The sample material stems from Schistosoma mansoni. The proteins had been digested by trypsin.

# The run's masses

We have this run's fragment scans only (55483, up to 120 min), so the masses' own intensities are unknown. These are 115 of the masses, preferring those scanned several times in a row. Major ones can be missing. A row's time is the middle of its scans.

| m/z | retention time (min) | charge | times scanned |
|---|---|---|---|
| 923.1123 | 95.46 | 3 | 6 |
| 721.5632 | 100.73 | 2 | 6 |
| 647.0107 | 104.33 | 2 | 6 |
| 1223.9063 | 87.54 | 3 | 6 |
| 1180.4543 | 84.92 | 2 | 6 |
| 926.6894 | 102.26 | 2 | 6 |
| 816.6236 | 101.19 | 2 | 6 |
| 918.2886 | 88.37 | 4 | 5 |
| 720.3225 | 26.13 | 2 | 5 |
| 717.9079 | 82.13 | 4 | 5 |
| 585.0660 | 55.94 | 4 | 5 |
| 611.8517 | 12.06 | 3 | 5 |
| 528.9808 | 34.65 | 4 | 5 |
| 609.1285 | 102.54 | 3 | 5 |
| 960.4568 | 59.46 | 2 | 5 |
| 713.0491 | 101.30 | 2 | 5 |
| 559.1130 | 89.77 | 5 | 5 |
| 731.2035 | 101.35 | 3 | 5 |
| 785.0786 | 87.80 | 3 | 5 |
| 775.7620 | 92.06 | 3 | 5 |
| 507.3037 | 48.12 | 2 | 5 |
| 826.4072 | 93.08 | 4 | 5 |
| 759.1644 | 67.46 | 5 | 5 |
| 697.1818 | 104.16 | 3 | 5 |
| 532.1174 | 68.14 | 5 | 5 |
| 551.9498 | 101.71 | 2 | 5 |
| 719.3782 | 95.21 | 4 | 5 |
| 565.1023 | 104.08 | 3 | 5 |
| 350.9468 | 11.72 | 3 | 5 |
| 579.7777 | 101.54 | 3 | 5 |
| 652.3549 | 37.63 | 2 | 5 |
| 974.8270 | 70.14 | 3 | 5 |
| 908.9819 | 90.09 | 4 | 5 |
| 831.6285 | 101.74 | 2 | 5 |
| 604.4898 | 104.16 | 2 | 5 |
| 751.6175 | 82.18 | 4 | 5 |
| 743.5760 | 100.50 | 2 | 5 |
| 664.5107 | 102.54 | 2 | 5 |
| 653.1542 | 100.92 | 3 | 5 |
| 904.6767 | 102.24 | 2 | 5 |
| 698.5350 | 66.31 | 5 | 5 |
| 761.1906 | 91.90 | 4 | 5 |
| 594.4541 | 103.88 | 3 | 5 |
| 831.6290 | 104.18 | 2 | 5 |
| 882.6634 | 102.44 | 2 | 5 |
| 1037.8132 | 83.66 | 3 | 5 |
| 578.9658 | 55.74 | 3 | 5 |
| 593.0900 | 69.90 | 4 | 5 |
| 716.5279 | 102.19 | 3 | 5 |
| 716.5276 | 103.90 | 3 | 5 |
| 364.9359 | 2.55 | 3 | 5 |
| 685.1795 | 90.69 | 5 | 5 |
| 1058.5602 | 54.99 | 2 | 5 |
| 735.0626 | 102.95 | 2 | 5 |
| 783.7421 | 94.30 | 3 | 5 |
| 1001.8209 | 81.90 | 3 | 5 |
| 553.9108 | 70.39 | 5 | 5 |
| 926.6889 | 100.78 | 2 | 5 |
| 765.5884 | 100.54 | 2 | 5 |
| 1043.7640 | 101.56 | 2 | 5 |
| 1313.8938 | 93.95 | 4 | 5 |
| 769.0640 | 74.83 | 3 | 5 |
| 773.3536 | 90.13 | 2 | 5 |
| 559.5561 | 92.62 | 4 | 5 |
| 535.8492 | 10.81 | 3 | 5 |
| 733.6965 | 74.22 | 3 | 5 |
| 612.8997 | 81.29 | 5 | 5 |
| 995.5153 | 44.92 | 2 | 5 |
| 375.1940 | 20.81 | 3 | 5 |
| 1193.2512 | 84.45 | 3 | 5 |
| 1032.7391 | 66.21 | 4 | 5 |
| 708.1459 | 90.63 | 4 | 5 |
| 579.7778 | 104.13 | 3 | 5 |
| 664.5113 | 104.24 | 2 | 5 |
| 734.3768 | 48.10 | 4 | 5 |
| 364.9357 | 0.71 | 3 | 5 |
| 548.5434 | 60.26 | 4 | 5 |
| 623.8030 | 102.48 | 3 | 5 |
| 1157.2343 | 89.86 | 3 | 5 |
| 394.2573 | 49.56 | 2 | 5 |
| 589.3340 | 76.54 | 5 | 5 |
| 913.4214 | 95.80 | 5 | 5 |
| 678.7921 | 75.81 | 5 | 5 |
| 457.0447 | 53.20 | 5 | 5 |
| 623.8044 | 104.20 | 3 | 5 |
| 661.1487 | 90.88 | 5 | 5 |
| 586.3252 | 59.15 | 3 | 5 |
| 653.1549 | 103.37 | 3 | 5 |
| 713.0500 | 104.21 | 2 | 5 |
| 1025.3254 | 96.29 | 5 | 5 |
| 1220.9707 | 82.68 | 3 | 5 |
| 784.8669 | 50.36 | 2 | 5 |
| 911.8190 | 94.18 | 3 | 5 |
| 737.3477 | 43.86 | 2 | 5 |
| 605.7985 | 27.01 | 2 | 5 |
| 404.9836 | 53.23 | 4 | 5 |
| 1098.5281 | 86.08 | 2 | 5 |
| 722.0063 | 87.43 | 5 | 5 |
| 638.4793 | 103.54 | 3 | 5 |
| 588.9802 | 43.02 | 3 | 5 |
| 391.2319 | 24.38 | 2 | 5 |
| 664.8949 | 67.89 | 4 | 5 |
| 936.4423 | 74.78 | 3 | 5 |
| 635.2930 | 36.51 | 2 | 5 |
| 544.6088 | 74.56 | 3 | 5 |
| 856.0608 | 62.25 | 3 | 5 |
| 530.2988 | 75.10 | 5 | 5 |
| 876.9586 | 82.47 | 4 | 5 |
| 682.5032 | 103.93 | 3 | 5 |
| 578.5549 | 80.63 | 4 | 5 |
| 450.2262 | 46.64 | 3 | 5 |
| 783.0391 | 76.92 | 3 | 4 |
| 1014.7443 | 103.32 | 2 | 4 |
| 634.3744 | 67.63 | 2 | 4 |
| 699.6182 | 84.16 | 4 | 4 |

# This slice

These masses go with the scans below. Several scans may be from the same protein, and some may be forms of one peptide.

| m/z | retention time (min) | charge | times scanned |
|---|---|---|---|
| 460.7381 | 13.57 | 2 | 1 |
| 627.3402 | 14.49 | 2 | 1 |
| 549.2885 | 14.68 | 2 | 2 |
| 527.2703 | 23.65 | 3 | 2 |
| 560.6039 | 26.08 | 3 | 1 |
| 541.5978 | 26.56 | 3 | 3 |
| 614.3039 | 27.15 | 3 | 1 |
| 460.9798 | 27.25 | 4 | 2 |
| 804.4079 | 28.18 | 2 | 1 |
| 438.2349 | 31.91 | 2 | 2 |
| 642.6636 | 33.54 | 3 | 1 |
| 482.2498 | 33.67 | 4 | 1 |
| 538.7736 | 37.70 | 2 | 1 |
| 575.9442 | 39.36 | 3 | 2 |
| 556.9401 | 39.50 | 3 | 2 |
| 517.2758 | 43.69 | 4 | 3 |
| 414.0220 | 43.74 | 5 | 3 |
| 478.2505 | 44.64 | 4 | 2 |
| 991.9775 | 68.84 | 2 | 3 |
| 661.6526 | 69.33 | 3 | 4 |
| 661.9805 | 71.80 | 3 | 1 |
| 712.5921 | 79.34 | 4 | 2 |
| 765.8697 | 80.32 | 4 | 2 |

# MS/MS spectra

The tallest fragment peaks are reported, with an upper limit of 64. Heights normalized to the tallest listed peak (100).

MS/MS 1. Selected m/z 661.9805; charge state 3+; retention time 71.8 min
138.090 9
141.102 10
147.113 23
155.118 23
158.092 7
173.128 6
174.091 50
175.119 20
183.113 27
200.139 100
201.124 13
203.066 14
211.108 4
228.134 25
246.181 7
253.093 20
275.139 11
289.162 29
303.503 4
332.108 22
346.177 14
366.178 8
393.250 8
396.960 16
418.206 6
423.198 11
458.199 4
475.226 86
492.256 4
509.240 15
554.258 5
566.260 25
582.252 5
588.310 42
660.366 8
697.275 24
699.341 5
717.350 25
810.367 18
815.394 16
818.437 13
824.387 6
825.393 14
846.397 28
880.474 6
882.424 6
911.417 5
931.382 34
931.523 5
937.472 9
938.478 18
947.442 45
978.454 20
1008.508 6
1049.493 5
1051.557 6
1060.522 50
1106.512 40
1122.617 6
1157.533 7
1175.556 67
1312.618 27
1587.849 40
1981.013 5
Proposed peptide: NLSDEIHDLTEQ(+0.98)LGEGGR
Chance of being right: 0.99
Peak annotations:
200.139  a2
475.226  y5
1175.556  y11
1060.522  y10
947.442  y9
588.310  y6
289.162  y3
846.397  y8
183.113  internal LS-H2O
1312.618  y12
717.350  y7
228.134  b2
332.108  internal SDE
253.093  internal HD
175.119  y1
203.066  internal SD
201.124  internal LS
366.178  internal IHD
158.092  y1-NH3
1157.533  y11-H2O
173.128  internal LS-CO
418.206  y4
699.341  y7-H2O
458.199  y5-NH3
211.108  b2-NH3

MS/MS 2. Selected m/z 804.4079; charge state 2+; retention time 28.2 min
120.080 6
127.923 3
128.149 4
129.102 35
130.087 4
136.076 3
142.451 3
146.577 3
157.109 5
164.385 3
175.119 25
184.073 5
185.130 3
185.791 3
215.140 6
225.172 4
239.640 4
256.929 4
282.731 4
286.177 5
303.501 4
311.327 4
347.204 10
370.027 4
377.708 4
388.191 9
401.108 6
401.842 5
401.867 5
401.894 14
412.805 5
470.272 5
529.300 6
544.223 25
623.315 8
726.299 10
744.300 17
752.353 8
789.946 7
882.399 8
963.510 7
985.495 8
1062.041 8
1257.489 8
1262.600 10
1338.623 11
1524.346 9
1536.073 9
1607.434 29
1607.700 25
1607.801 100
Proposed peptide: RLAEKEEEFEATR
Chance of being right: 0.99
Peak annotations:
1607.801  prec
175.119  y1
1338.623  y11
347.204  y3
985.495  b8
752.353  y6
623.315  y5
120.080  imm F
470.272  b4
157.109  y1-H2O

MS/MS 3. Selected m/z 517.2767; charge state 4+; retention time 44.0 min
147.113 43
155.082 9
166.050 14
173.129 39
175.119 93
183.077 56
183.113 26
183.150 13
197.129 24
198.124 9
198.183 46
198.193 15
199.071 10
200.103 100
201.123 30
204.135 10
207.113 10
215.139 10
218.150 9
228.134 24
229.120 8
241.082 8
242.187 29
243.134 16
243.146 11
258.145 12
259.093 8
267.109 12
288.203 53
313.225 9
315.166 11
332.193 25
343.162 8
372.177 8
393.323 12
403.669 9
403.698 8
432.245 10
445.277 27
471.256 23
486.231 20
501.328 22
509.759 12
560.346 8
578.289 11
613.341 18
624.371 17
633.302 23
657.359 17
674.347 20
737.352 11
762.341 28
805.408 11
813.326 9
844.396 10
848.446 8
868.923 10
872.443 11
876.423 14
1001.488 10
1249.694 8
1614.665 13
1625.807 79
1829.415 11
Proposed peptide: LKAQLEEVHEQMEGLRR
Chance of being right: 0.90
Peak annotations:
175.119  y1
1625.807  y13
242.187  b2
501.328  y4
613.341  y5-NH3
509.759  y8²⁺
578.289  y9²⁺
872.443  y7-NH3
1001.488  y8-NH3
868.923  y14-NH3²⁺
313.225  b3
372.177  internal LEE

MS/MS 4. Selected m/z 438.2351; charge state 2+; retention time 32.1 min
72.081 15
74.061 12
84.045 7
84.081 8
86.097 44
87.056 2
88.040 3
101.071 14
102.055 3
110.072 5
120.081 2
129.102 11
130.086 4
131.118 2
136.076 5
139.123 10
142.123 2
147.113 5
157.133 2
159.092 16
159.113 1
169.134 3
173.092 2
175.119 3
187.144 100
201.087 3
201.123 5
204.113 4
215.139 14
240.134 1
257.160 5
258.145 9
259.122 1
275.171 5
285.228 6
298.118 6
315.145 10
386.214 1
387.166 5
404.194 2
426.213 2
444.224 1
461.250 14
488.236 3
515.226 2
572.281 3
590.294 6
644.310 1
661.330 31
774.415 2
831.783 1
Proposed peptide: TLAEWQK
Chance of being right: 0.99
Peak annotations:
187.144  a2
86.097  imm L/I
661.330  y5
159.092  imm W
101.071  imm Q
461.250  y3
215.139  b2
74.061  a1
129.102  y1-H2O
315.145  internal WQ
258.145  y2-NH3
84.081  imm K-NH3
84.045  imm E-H2O
590.294  y4
275.171  y2
147.113  y1
387.166  internal AEW
257.160  y2-H2O
130.086  y1-NH3
102.055  imm E
572.281  y4-H2O
201.087  internal AE
774.415  y6
515.226  internal AEWQ
173.092  internal AE-CO
444.224  y3-NH3
644.310  y5-NH3

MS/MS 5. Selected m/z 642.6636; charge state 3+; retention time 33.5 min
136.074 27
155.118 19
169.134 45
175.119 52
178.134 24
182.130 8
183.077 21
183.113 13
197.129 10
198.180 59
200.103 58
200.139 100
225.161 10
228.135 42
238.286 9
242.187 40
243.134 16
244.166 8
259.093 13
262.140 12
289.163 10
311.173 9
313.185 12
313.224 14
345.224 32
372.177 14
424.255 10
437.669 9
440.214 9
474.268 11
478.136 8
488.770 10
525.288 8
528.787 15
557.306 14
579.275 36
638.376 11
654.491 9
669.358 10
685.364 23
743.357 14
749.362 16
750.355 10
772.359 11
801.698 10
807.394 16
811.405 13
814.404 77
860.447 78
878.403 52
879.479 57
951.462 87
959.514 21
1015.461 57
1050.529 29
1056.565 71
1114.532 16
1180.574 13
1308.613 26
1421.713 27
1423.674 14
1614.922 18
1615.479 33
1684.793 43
Compared with scan 3, this peptide measures about 140.11 Da lighter. The peaks in common include scan 3's b2, b3 and y1.
Proposed peptide: LKAQLEEVHEQM(+15.99)EGLR
Chance of being right: 0.99
Peak annotations:
951.462  y8-CH4SO
814.404  y7-CH4SO
1015.461  y8
878.403  y7
175.119  y1
1684.793  y14
242.187  b2
345.224  y3
1050.529  y9-CH4SO
1308.613  y11-CH4SO
685.364  y6-CH4SO
749.362  y6
1114.532  y9
743.357  y12²⁺
557.306  y5-CH4SO
372.177  internal LEE
313.224  b3
313.185  internal AQL
474.268  y4
225.161  b2-NH3
424.255  b4-NH3

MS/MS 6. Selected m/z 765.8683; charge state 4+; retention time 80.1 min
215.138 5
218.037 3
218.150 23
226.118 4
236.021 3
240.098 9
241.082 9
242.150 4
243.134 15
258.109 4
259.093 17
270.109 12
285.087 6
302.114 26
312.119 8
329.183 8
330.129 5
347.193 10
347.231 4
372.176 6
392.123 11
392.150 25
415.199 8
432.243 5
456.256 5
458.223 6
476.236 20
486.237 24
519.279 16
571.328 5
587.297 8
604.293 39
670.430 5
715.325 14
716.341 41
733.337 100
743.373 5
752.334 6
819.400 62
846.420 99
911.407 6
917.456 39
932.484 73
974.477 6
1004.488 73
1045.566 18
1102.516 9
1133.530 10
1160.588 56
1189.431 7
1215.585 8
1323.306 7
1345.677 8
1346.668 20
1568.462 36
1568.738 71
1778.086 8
Proposed peptide: (+57.02)-RLEMEKEELQAALEEAESALEQEEAK
Chance of being right: 0.40
Peak annotations:
733.337  y6
846.420  y7
1004.488  y9
716.341  b5
917.456  y8
604.293  y5
218.150  y2
476.236  y4
259.093  internal EE
243.134  internal LE
715.325  y6-H2O
1133.530  y10
347.193  y3
240.098  internal EQ-H2O
241.082  internal EE-H2O
1102.516  b8
329.183  y3-H2O
312.119  internal EEA-H2O
587.297  b4
415.199  y7-NH3²⁺
372.176  internal EEL
458.223  y4-H2O
743.373  b12²⁺
215.138  internal LE-CO
330.129  internal EEA
456.256  b3
258.109  internal EQ
242.150  internal LQ

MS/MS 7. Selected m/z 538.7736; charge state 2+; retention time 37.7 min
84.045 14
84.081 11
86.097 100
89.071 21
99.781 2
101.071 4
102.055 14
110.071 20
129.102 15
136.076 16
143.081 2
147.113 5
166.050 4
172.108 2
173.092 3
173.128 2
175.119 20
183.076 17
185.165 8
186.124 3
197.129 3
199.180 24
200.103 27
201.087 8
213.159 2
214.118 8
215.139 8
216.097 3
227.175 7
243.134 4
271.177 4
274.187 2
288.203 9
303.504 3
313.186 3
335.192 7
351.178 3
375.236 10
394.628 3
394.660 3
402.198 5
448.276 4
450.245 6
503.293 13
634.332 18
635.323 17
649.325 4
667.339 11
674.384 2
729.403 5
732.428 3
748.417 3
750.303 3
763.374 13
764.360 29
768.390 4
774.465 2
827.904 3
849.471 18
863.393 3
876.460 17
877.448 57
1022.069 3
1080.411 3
Proposed peptide: no peptide assigned

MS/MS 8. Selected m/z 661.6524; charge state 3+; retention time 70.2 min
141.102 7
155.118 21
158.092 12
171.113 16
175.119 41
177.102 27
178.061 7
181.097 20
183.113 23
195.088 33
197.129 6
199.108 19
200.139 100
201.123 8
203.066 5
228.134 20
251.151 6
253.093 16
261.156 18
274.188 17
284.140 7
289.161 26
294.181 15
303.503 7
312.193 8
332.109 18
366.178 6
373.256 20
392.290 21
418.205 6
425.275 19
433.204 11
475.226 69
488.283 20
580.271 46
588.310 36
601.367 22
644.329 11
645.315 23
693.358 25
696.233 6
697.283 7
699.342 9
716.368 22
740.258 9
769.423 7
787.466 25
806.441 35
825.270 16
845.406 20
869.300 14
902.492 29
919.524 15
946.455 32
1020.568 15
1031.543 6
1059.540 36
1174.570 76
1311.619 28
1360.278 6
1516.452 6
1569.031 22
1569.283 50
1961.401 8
Compared with scan 1, the neutral mass is about 0.98 Da lighter. Shared peaks include scan 1's b2, y1, y3, y4, y5 and y6. Shifted by that mass: scan 1's y7 to 716.368, y8 to 845.406, y9 to 946.455, y10 to 1059.540, y11 to 1174.570.
Proposed peptide: NLSDEIHDLTEQLGEGGR
Chance of being right: 0.99
Peak annotations:
200.139  a2
1174.570  y11
475.226  y5
175.119  y1
1059.540  y10
588.310  y6
946.455  y9
1311.619  y12
289.161  y3
716.368  y7
228.134  b2
845.406  y8
332.109  internal SDE
158.092  y1-NH3
699.342  y7-NH3
366.178  internal IHD
418.205  y4

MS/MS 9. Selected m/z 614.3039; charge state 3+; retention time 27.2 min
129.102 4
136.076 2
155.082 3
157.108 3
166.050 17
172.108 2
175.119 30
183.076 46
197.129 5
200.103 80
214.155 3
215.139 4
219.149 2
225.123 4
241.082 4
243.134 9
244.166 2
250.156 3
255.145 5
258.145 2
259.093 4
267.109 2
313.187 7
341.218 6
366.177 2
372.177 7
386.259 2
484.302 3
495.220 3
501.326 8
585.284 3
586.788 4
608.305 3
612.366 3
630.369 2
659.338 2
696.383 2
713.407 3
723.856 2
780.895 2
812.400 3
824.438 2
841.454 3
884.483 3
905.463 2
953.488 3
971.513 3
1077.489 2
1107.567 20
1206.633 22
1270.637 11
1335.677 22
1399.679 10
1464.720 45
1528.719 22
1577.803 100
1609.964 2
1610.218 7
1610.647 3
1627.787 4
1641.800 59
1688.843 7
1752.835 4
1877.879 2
Proposed peptide: AQLEEVHEQM(+15.99)EGLRR
Chance of being right: 0.99
Peak annotations:
1577.803  y13-CH4SO
200.103  b2
1641.800  y13
183.076  b2-NH3
1464.720  y12-CH4SO
175.119  y1
1335.677  y11-CH4SO
1206.633  y10-CH4SO
1528.719  y12
1107.567  y9-CH4SO
1270.637  y10
1399.679  y11
243.134  internal LE
501.326  y4
372.177  internal LEE
313.187  b3
1752.835  y14-NH3
215.139  internal LE-CO
259.093  internal EE
225.123  internal LE-H2O
241.082  internal EE-H2O
495.220  internal EEVH
713.407  y6-CH4SO
608.305  prec-H2O³⁺
484.302  y4-NH3
812.400  y13-H2O²⁺
157.108  y1-H2O
267.109  internal HE
172.108  a2
630.369  y5
366.177  internal EVH
905.463  y7

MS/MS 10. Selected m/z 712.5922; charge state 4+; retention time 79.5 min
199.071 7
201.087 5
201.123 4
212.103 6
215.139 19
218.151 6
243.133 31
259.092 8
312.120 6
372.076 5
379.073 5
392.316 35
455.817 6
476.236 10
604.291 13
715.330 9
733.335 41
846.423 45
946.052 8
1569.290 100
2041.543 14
Proposed peptide: LEMEKEELQAALEEAESALEQEEAK
Chance of being right: 0.90
Peak annotations:
846.423  y7
733.335  y6
243.133  b2
215.139  a2
604.291  y5
476.236  y4
715.330  y6-H2O
259.092  internal EE
218.151  y2
201.087  internal EA
201.123  y2-NH3

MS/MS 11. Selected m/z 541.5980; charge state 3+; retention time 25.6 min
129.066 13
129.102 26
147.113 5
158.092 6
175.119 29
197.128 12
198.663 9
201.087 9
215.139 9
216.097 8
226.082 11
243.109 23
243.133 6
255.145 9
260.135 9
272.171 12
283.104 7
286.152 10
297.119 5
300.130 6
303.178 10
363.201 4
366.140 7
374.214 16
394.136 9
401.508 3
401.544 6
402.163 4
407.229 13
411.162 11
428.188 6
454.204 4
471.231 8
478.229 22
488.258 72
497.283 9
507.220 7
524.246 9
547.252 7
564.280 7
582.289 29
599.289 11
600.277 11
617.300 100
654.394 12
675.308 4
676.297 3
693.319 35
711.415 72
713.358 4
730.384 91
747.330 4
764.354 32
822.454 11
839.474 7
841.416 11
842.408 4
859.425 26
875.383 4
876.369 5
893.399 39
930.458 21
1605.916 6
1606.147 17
Proposed peptide: KYADSQAELENAQR
Chance of being right: 0.99
Peak annotations:
617.300  y5
730.384  y6
488.258  y4
893.399  b8
693.319  b6
764.354  b7
175.119  y1
859.425  y7
478.229  b4
930.458  y8
374.214  y3
600.277  y5-NH3
841.416  y7-H2O
599.289  y5-H2O
286.152  y2-NH3
303.178  y2
201.087  internal AE
215.139  internal EL-CO
216.097  internal SQ
471.231  y4-NH3
564.280  y10-H2O²⁺
547.252  b5-H2O
158.092  y1-NH3
243.133  internal EL
876.369  b8-NH3
713.358  y6-NH3
875.383  b8-H2O
363.201  b3
675.308  b6-H2O
747.330  b7-NH3
402.163  internal ADSQ
676.297  b6-NH3

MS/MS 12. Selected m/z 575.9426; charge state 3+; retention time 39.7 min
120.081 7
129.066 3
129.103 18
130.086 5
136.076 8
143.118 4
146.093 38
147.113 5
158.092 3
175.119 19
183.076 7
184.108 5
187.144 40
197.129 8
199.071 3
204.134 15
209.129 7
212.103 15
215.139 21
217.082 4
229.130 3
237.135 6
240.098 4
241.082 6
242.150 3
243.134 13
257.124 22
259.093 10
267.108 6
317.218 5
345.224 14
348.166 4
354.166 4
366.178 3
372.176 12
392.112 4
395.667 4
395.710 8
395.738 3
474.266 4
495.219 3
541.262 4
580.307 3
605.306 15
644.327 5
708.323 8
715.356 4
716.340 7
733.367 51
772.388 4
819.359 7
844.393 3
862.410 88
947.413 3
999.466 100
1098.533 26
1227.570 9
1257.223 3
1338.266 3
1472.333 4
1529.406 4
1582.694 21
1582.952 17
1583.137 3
Against scan 5, this peptide measures about 200.16 Da lighter. Recurring here: that scan's y1, y3 and y4.
Proposed peptide: (+57.02)-AQLEEVHEQMEGLR
Chance of being right: 0.90
Peak annotations:
999.466  y8
862.410  y7
733.367  y6
1098.533  y9
257.124  b2
215.139  internal LE-CO
175.119  y1
605.306  y5
345.224  y3
243.134  internal LE
372.176  internal LEE
259.093  internal EE
1227.570  y10
716.340  y6-NH3
241.082  internal EE-H2O
267.108  internal HE
237.135  internal VH
348.166  internal EVH-H2O
354.166  internal LEE-H2O
541.262  y9-NH3²⁺
715.356  y6-H2O
474.266  y4
240.098  b2-NH3
242.150  internal QL
366.178  internal EVH
129.066  b1
495.219  internal EEVH
158.092  y1-NH3
844.393  y7-H2O
229.130  a2

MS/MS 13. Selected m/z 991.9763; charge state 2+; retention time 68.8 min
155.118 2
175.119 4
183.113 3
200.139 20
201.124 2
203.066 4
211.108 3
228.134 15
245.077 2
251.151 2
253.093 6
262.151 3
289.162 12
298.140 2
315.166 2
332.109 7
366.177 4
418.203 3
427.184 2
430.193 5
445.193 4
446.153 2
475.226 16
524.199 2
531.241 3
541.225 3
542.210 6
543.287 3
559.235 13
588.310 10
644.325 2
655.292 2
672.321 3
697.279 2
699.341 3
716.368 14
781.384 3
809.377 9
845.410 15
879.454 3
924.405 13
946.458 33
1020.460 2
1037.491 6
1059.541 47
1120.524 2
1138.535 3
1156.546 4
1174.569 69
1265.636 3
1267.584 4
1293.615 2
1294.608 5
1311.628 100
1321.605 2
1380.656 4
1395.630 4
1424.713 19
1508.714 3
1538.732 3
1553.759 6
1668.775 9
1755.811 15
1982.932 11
Same neutral mass as scan 8, at another charge. Shared peaks include that scan's y5, y6, y7, y8, y9, y10, y11 and y12.
Proposed peptide: NLSDEIHDLTEQLGEGGR
Chance of being right: 0.99
Peak annotations:
1311.628  y12
1174.569  y11
1059.541  y10
946.458  y9
200.139  a2
1424.713  y13
475.226  y5
228.134  b2
845.410  y8
1755.811  y16
716.368  y7
559.235  b5
924.405  b8
289.162  y3
1982.932  prec
588.310  y6
809.377  b7
1668.775  y15
332.109  internal SDE
1037.491  b9
1553.759  y14
542.210  b5-NH3
253.093  internal HD
1294.608  y12-NH3
430.193  b4
366.177  internal IHD
445.193  internal LSDE
1267.584  b11
1395.630  b12
203.066  internal SD
175.119  y1
183.113  internal LS-H2O
1138.535  b10
541.225  b5-H2O
672.321  b6
531.241  a5
1508.714  b13
211.108  b2-NH3
418.203  y4
699.341  y7-NH3
781.384  a7
315.166  b3
1293.615  y12-H2O
1120.524  b10-H2O
644.325  a6
201.124  internal LS
245.077  internal DE
1020.460  b9-NH3
655.292  b6-NH3
298.140  b3-NH3
251.151  internal IH

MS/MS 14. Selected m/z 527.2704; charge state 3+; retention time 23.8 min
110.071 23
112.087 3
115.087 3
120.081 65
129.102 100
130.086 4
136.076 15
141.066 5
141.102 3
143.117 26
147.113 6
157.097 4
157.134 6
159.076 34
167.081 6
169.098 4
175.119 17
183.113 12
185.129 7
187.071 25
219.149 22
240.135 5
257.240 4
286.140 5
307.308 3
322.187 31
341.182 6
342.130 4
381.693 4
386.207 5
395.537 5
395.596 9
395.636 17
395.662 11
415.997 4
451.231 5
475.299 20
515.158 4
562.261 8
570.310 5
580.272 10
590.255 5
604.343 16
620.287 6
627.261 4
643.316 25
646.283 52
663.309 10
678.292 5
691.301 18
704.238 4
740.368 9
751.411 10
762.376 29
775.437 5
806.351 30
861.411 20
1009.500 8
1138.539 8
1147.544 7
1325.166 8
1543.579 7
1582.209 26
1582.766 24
Proposed peptide: LAEKEEEFEATRK
Chance of being right: 0.99
Peak annotations:
129.102  y1-H2O
120.081  imm F
475.299  y4
604.343  y5
751.411  y6
1138.539  y9
1009.500  y8
185.129  b2
147.113  y1
157.134  a2
130.086  y1-NH3
112.087  imm R-NH3

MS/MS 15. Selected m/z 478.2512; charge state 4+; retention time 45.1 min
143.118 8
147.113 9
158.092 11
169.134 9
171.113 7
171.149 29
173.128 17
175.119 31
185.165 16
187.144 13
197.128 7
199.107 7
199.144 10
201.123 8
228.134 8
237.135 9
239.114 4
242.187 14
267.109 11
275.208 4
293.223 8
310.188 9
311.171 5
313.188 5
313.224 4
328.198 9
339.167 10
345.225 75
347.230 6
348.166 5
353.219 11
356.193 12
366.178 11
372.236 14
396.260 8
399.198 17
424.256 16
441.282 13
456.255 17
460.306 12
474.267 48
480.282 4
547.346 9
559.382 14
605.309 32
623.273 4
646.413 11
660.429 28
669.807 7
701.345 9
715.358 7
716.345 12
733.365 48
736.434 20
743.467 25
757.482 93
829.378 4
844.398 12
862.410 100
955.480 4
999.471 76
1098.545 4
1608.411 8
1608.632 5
Compared with scan 5, the neutral mass is about 15.99 Da lighter. Recurring here: that scan's b2, b3, y1, y3 and y4. Shifted by that mass: that scan's y6 to 733.365, y7 to 862.410, y8 to 999.471, y9 to 1098.545.
Proposed peptide: LKAQLEEVHEQMEGLR
Chance of being right: 0.99
Peak annotations:
862.410  y7
999.471  y8
345.225  y3
474.267  y4
733.365  y6
605.309  y5
175.119  y1
456.255  y4-H2O
424.256  b4-NH3
242.187  b2
441.282  b4
716.345  y6-NH3
844.398  y7-H2O
267.109  internal HE
366.178  internal EVH
158.092  y1-NH3
328.198  y3-NH3
237.135  internal VH
143.118  internal GL-CO
715.358  y6-H2O
669.807  y11-H2O²⁺
171.113  internal GL
348.166  internal EVH-H2O
313.188  internal AQL
313.224  b3
239.114  internal HE-CO
1098.545  y9

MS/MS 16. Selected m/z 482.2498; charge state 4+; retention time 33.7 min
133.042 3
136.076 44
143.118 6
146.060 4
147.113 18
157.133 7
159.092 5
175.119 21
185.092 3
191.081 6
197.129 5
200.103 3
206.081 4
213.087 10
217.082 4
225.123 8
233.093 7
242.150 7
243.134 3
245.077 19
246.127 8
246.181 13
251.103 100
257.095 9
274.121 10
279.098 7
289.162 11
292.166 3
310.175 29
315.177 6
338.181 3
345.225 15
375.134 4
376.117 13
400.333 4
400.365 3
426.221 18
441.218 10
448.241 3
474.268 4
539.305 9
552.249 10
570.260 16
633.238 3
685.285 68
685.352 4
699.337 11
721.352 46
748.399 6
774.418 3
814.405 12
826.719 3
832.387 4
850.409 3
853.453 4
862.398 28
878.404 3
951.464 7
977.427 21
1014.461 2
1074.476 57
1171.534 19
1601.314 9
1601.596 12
The same neutral mass as scan 5, at another charge and at about the same time. Shared peaks include scan 5's y1, y3, y4 and y7.
Proposed peptide: LKAQLEEVHEQM(+15.99)EGLR
Chance of being right: 0.90
Peak annotations:
175.119  y1
345.225  y3
814.405  y7-CH4SO
951.464  y8-CH4SO
474.268  y4
878.404  y7

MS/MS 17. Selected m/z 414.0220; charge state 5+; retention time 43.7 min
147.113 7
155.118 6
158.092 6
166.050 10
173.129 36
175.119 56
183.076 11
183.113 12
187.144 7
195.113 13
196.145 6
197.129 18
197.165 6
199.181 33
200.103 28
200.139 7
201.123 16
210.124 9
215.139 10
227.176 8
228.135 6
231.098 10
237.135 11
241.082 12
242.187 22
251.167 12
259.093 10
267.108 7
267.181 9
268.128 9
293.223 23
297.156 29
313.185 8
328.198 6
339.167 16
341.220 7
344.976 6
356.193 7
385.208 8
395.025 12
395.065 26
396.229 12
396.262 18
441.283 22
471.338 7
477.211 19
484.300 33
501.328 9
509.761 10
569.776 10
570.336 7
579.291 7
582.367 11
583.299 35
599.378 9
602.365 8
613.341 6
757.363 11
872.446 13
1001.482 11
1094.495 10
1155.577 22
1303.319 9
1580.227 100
The same neutral mass as scan 3, at another charge and at about the same time. The peaks in common include scan 3's b2, y1, y4 and y8²⁺.
Proposed peptide: LKAQLEEVHEQMEGLRR
Chance of being right: 0.99
Peak annotations:
175.119  y1
484.300  y4-NH3
297.156  y7³⁺
1155.577  y9
242.187  b2
441.283  b4
872.446  y7-NH3
251.167  y4²⁺
1001.482  y8-NH3
509.761  y8²⁺
569.776  y9-NH3²⁺
501.328  y4
313.185  internal AQL
579.291  b15³⁺
613.341  y5-NH3
328.198  internal KAQ
158.092  y1-NH3

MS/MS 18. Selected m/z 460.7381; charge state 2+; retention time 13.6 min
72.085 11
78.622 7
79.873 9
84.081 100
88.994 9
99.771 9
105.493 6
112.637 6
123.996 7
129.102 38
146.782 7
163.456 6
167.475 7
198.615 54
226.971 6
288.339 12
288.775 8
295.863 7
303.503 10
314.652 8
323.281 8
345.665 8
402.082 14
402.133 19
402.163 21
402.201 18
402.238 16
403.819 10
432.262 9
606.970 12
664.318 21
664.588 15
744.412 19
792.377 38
Proposed peptide: KQNNFNR
Chance of being right: 0.70
Peak annotations:
84.081  imm K-NH3
792.377  y6
664.318  y5

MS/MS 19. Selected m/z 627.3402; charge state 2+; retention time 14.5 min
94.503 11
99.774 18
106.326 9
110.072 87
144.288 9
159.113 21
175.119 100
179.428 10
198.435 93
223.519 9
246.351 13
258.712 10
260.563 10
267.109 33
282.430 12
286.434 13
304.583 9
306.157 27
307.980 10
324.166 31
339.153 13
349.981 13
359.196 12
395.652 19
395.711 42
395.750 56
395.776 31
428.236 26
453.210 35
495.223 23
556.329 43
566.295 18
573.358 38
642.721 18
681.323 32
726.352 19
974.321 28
Proposed peptide: SVHEIDKNRR
Chance of being right: 0.99
Peak annotations:
175.119  y1
110.072  imm H
556.329  y4-NH3
573.358  y4
453.210  b4
267.109  internal HE
681.323  b6
324.166  b3
306.157  b3-H2O
428.236  y3-NH3
495.223  internal HEID
159.113  a2
566.295  b5

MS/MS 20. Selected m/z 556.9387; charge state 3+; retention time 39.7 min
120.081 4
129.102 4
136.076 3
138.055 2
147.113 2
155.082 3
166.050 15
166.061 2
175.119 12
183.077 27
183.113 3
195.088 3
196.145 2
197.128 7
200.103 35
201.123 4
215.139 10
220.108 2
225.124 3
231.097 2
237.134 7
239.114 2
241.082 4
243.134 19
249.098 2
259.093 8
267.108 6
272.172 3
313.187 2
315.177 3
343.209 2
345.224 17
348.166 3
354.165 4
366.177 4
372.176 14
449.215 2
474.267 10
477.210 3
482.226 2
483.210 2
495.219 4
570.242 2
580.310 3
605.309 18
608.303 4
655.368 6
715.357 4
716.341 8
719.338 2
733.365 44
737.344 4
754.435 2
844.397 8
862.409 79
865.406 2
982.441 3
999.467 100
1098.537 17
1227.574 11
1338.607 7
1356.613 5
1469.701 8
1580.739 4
Against scan 12, this peptide measures about 57.01 Da lighter. The peaks in common include scan 12's y3, y4, y5, y6, y7, y8, y9 and y10.
Proposed peptide: AQLEEVHEQMEGLR
Chance of being right: 0.99
Peak annotations:
999.467  y8
862.409  y7
733.365  y6
200.103  b2
183.077  b2-NH3
243.134  internal LE
605.309  y5
345.224  y3
1098.537  y9
372.176  internal LEE
175.119  y1
1227.574  y10
215.139  internal LE-CO
474.267  y4
716.341  y6-NH3
1469.701  y12
259.093  internal EE
844.397  y7-H2O
1338.607  y11-H2O
237.134  internal VH
267.108  internal HE
1356.613  y11
495.219  internal EEVH
1580.739  y13-NH3
366.177  internal EVH
354.165  internal LEE-H2O
241.082  internal EE-H2O
715.357  y6-H2O
982.441  y8-NH3
348.166  internal EVH-H2O
225.124  internal LE-H2O
239.114  internal HE-CO
313.187  b3
231.097  internal EE-CO
249.098  internal HE-H2O

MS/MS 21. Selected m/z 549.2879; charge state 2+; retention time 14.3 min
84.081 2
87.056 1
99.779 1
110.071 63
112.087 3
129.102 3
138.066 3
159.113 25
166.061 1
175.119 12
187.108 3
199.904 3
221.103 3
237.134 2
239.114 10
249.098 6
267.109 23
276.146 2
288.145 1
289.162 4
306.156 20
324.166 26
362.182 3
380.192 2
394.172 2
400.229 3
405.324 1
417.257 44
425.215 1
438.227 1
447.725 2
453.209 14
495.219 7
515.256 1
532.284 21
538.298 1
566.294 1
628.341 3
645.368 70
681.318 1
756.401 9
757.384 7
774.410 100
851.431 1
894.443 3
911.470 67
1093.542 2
Against scan 19, the neutral mass is about 156.10 Da lighter. Recurring here: scan 19's b3, b4, b5, b6 and y1. Shifted by that mass: scan 19's y4 to 417.257 (y3 here).
Proposed peptide: SVHEIDKNR
Chance of being right: 0.99
Peak annotations:
774.410  y6
645.368  y5
911.470  y7
110.071  imm H
417.257  y3
324.166  b3
159.113  a2
267.109  internal HE
532.284  y4
306.156  b3-H2O
453.209  b4
175.119  y1
239.114  internal HE-CO
756.401  y6-H2O
495.219  internal HEID
757.384  y6-NH3
249.098  internal HE-H2O
289.162  y2
187.108  b2
112.087  imm R-NH3
362.182  internal HEI-H2O
400.229  y3-NH3
894.443  y7-NH3
628.341  y5-NH3
84.081  imm K-NH3
380.192  internal HEI
447.725  y7-NH3²⁺
237.134  internal VH
566.294  b5
515.256  y4-NH3
681.318  b6
538.298  a5
425.215  a4
87.056  imm N

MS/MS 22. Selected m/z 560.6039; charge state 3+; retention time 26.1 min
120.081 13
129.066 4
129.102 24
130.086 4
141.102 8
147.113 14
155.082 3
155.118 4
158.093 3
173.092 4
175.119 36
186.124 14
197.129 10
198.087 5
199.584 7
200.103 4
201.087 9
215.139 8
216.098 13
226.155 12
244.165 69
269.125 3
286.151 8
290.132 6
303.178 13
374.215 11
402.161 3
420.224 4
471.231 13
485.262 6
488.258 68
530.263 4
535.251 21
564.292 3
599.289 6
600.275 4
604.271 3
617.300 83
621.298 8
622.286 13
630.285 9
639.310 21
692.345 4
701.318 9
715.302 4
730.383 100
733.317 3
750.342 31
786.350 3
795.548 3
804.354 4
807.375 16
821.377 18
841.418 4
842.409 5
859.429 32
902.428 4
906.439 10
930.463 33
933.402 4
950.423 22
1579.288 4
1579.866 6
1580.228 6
Against scan 11, the neutral mass is about 57.02 Da heavier. The peaks in common include that scan's y1, y2, y3, y4, y5, y6, y7 and y8. Moved by the same mass: that scan's b3 to 420.224, b4 to 535.251, b6 to 750.342, b7 to 821.377, b8 to 950.423.
Proposed peptide: (+57.02)-KYADSQAELENAQR
Chance of being right: 0.85
Peak annotations:
730.383  y6
617.300  y5
488.258  y4
175.119  y1
930.463  y8
859.429  y7
750.342  b6
950.423  b8
535.251  b4
821.377  b7
186.124  b1
216.098  internal SQ
303.178  y2
471.231  y4-NH3
622.286  b5
374.215  y3
201.087  internal AE
286.151  y2-NH3
599.289  y5-H2O
198.087  internal SQ-H2O
600.275  y5-NH3
841.418  y7-H2O
804.354  b7-NH3
200.103  internal QA
173.092  internal AE-CO
420.224  b3
933.402  b8-NH3
402.161  internal ADSQ
604.271  b5-H2O
733.317  b6-NH3
158.093  y1-NH3

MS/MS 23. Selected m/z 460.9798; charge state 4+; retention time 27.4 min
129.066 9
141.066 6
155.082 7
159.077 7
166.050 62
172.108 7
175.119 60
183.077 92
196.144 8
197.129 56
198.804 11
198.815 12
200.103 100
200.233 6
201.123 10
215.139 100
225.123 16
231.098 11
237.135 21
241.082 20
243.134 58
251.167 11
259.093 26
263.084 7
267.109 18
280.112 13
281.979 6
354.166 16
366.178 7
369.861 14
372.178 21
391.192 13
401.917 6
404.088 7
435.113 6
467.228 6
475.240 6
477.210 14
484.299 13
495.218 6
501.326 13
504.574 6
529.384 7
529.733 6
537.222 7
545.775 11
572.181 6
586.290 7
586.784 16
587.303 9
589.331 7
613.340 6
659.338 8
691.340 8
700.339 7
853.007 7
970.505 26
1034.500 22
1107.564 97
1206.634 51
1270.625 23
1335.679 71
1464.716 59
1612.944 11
The same neutral mass as scan 9, at another charge and at about the same time. Shared peaks include scan 9's b2, y1, y4 and y10.
Proposed peptide: AQLEEVHEQM(+15.99)EGLRR
Chance of being right: 0.99
Peak annotations:
200.103  b2
1107.564  y9-CH4SO
183.077  b2-NH3
1335.679  y11-CH4SO
175.119  y1
1464.716  y12-CH4SO
1206.634  y10-CH4SO
970.505  y8-CH4SO
1270.625  y10
1034.500  y8
372.178  internal LEE
354.166  internal LEE-H2O
484.299  y4-NH3
501.326  y4
391.192  y9³⁺
251.167  y4²⁺
691.340  y11-H2O²⁺
172.108  a2
700.339  y11²⁺
366.178  internal EVH
586.290  y9²⁺
495.218  internal EEVH
613.340  y5-NH3
467.228  y11³⁺

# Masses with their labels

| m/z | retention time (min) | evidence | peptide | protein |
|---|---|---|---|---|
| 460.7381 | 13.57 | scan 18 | KQNNFNR (uncertain) | Paramyosin (A0A3Q0KIP4), if the peptide is right |
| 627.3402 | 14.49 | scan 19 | SVHEIDKNRR | Paramyosin (A0A3Q0KIP4) |
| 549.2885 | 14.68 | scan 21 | SVHEIDKNR | Paramyosin (A0A3Q0KIP4) |
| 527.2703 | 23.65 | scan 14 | LAEKEEEFEATRK | Paramyosin (A0A3Q0KIP4) |
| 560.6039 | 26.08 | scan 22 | (+57.02)-KYADSQAELENAQR | Paramyosin (A0A3Q0KIP4) |
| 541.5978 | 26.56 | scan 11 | KYADSQAELENAQR | Paramyosin (A0A3Q0KIP4) |
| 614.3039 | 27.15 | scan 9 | AQLEEVHEQM(+15.99)EGLRR | Paramyosin (A0A3Q0KIP4) |
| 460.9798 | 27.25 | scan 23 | AQLEEVHEQM(+15.99)EGLRR | Paramyosin (A0A3Q0KIP4) |
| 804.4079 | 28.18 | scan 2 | RLAEKEEEFEATR | Paramyosin (A0A3Q0KIP4) |
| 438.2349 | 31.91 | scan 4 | TLAEWQK | Paramyosin (A0A3Q0KIP4) |
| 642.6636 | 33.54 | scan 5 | LKAQLEEVHEQM(+15.99)EGLR | Paramyosin (A0A3Q0KIP4) |
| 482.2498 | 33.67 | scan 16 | LKAQLEEVHEQM(+15.99)EGLR | Paramyosin (A0A3Q0KIP4) |
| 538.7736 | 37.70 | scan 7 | not assigned | - |
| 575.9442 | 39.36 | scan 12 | (+57.02)-AQLEEVHEQMEGLR | Paramyosin (A0A3Q0KIP4) |
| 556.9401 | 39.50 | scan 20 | AQLEEVHEQMEGLR | Paramyosin (A0A3Q0KIP4) |
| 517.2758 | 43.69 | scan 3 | LKAQLEEVHEQMEGLRR | Paramyosin (A0A3Q0KIP4) |
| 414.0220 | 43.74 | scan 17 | LKAQLEEVHEQMEGLRR | Paramyosin (A0A3Q0KIP4) |
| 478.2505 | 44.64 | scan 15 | LKAQLEEVHEQMEGLR | Paramyosin (A0A3Q0KIP4) |
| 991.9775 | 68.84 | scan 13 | NLSDEIHDLTEQLGEGGR | Paramyosin (A0A3Q0KIP4) |
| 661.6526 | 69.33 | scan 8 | NLSDEIHDLTEQLGEGGR | Paramyosin (A0A3Q0KIP4) |
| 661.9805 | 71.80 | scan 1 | NLSDEIHDLTEQ(+0.98)LGEGGR | Paramyosin (A0A3Q0KIP4) |
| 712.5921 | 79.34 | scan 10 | LEMEKEELQAALEEAESALEQEEAK | Paramyosin (A0A3Q0KIP4) |
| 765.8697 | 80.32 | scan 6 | (+57.02)-RLEMEKEELQAALEEAESALEQEEAK (only a guess) | Paramyosin (A0A3Q0KIP4), if the peptide is right |

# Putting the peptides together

- Scans 1, 2, 3, 4, 5, 8, 9, 10, 11, 12, 13, 14, 15, 16, 17, 19, 20, 21, 22 and 23: 12 peptides of Paramyosin (A0A3Q0KIP4). These scans cover residues 1438-1458, 1470-1486, 1490-1517, 1519-1543 and 1561-1574 of its 1946 residues. Scans 6 and 18 may belong here too.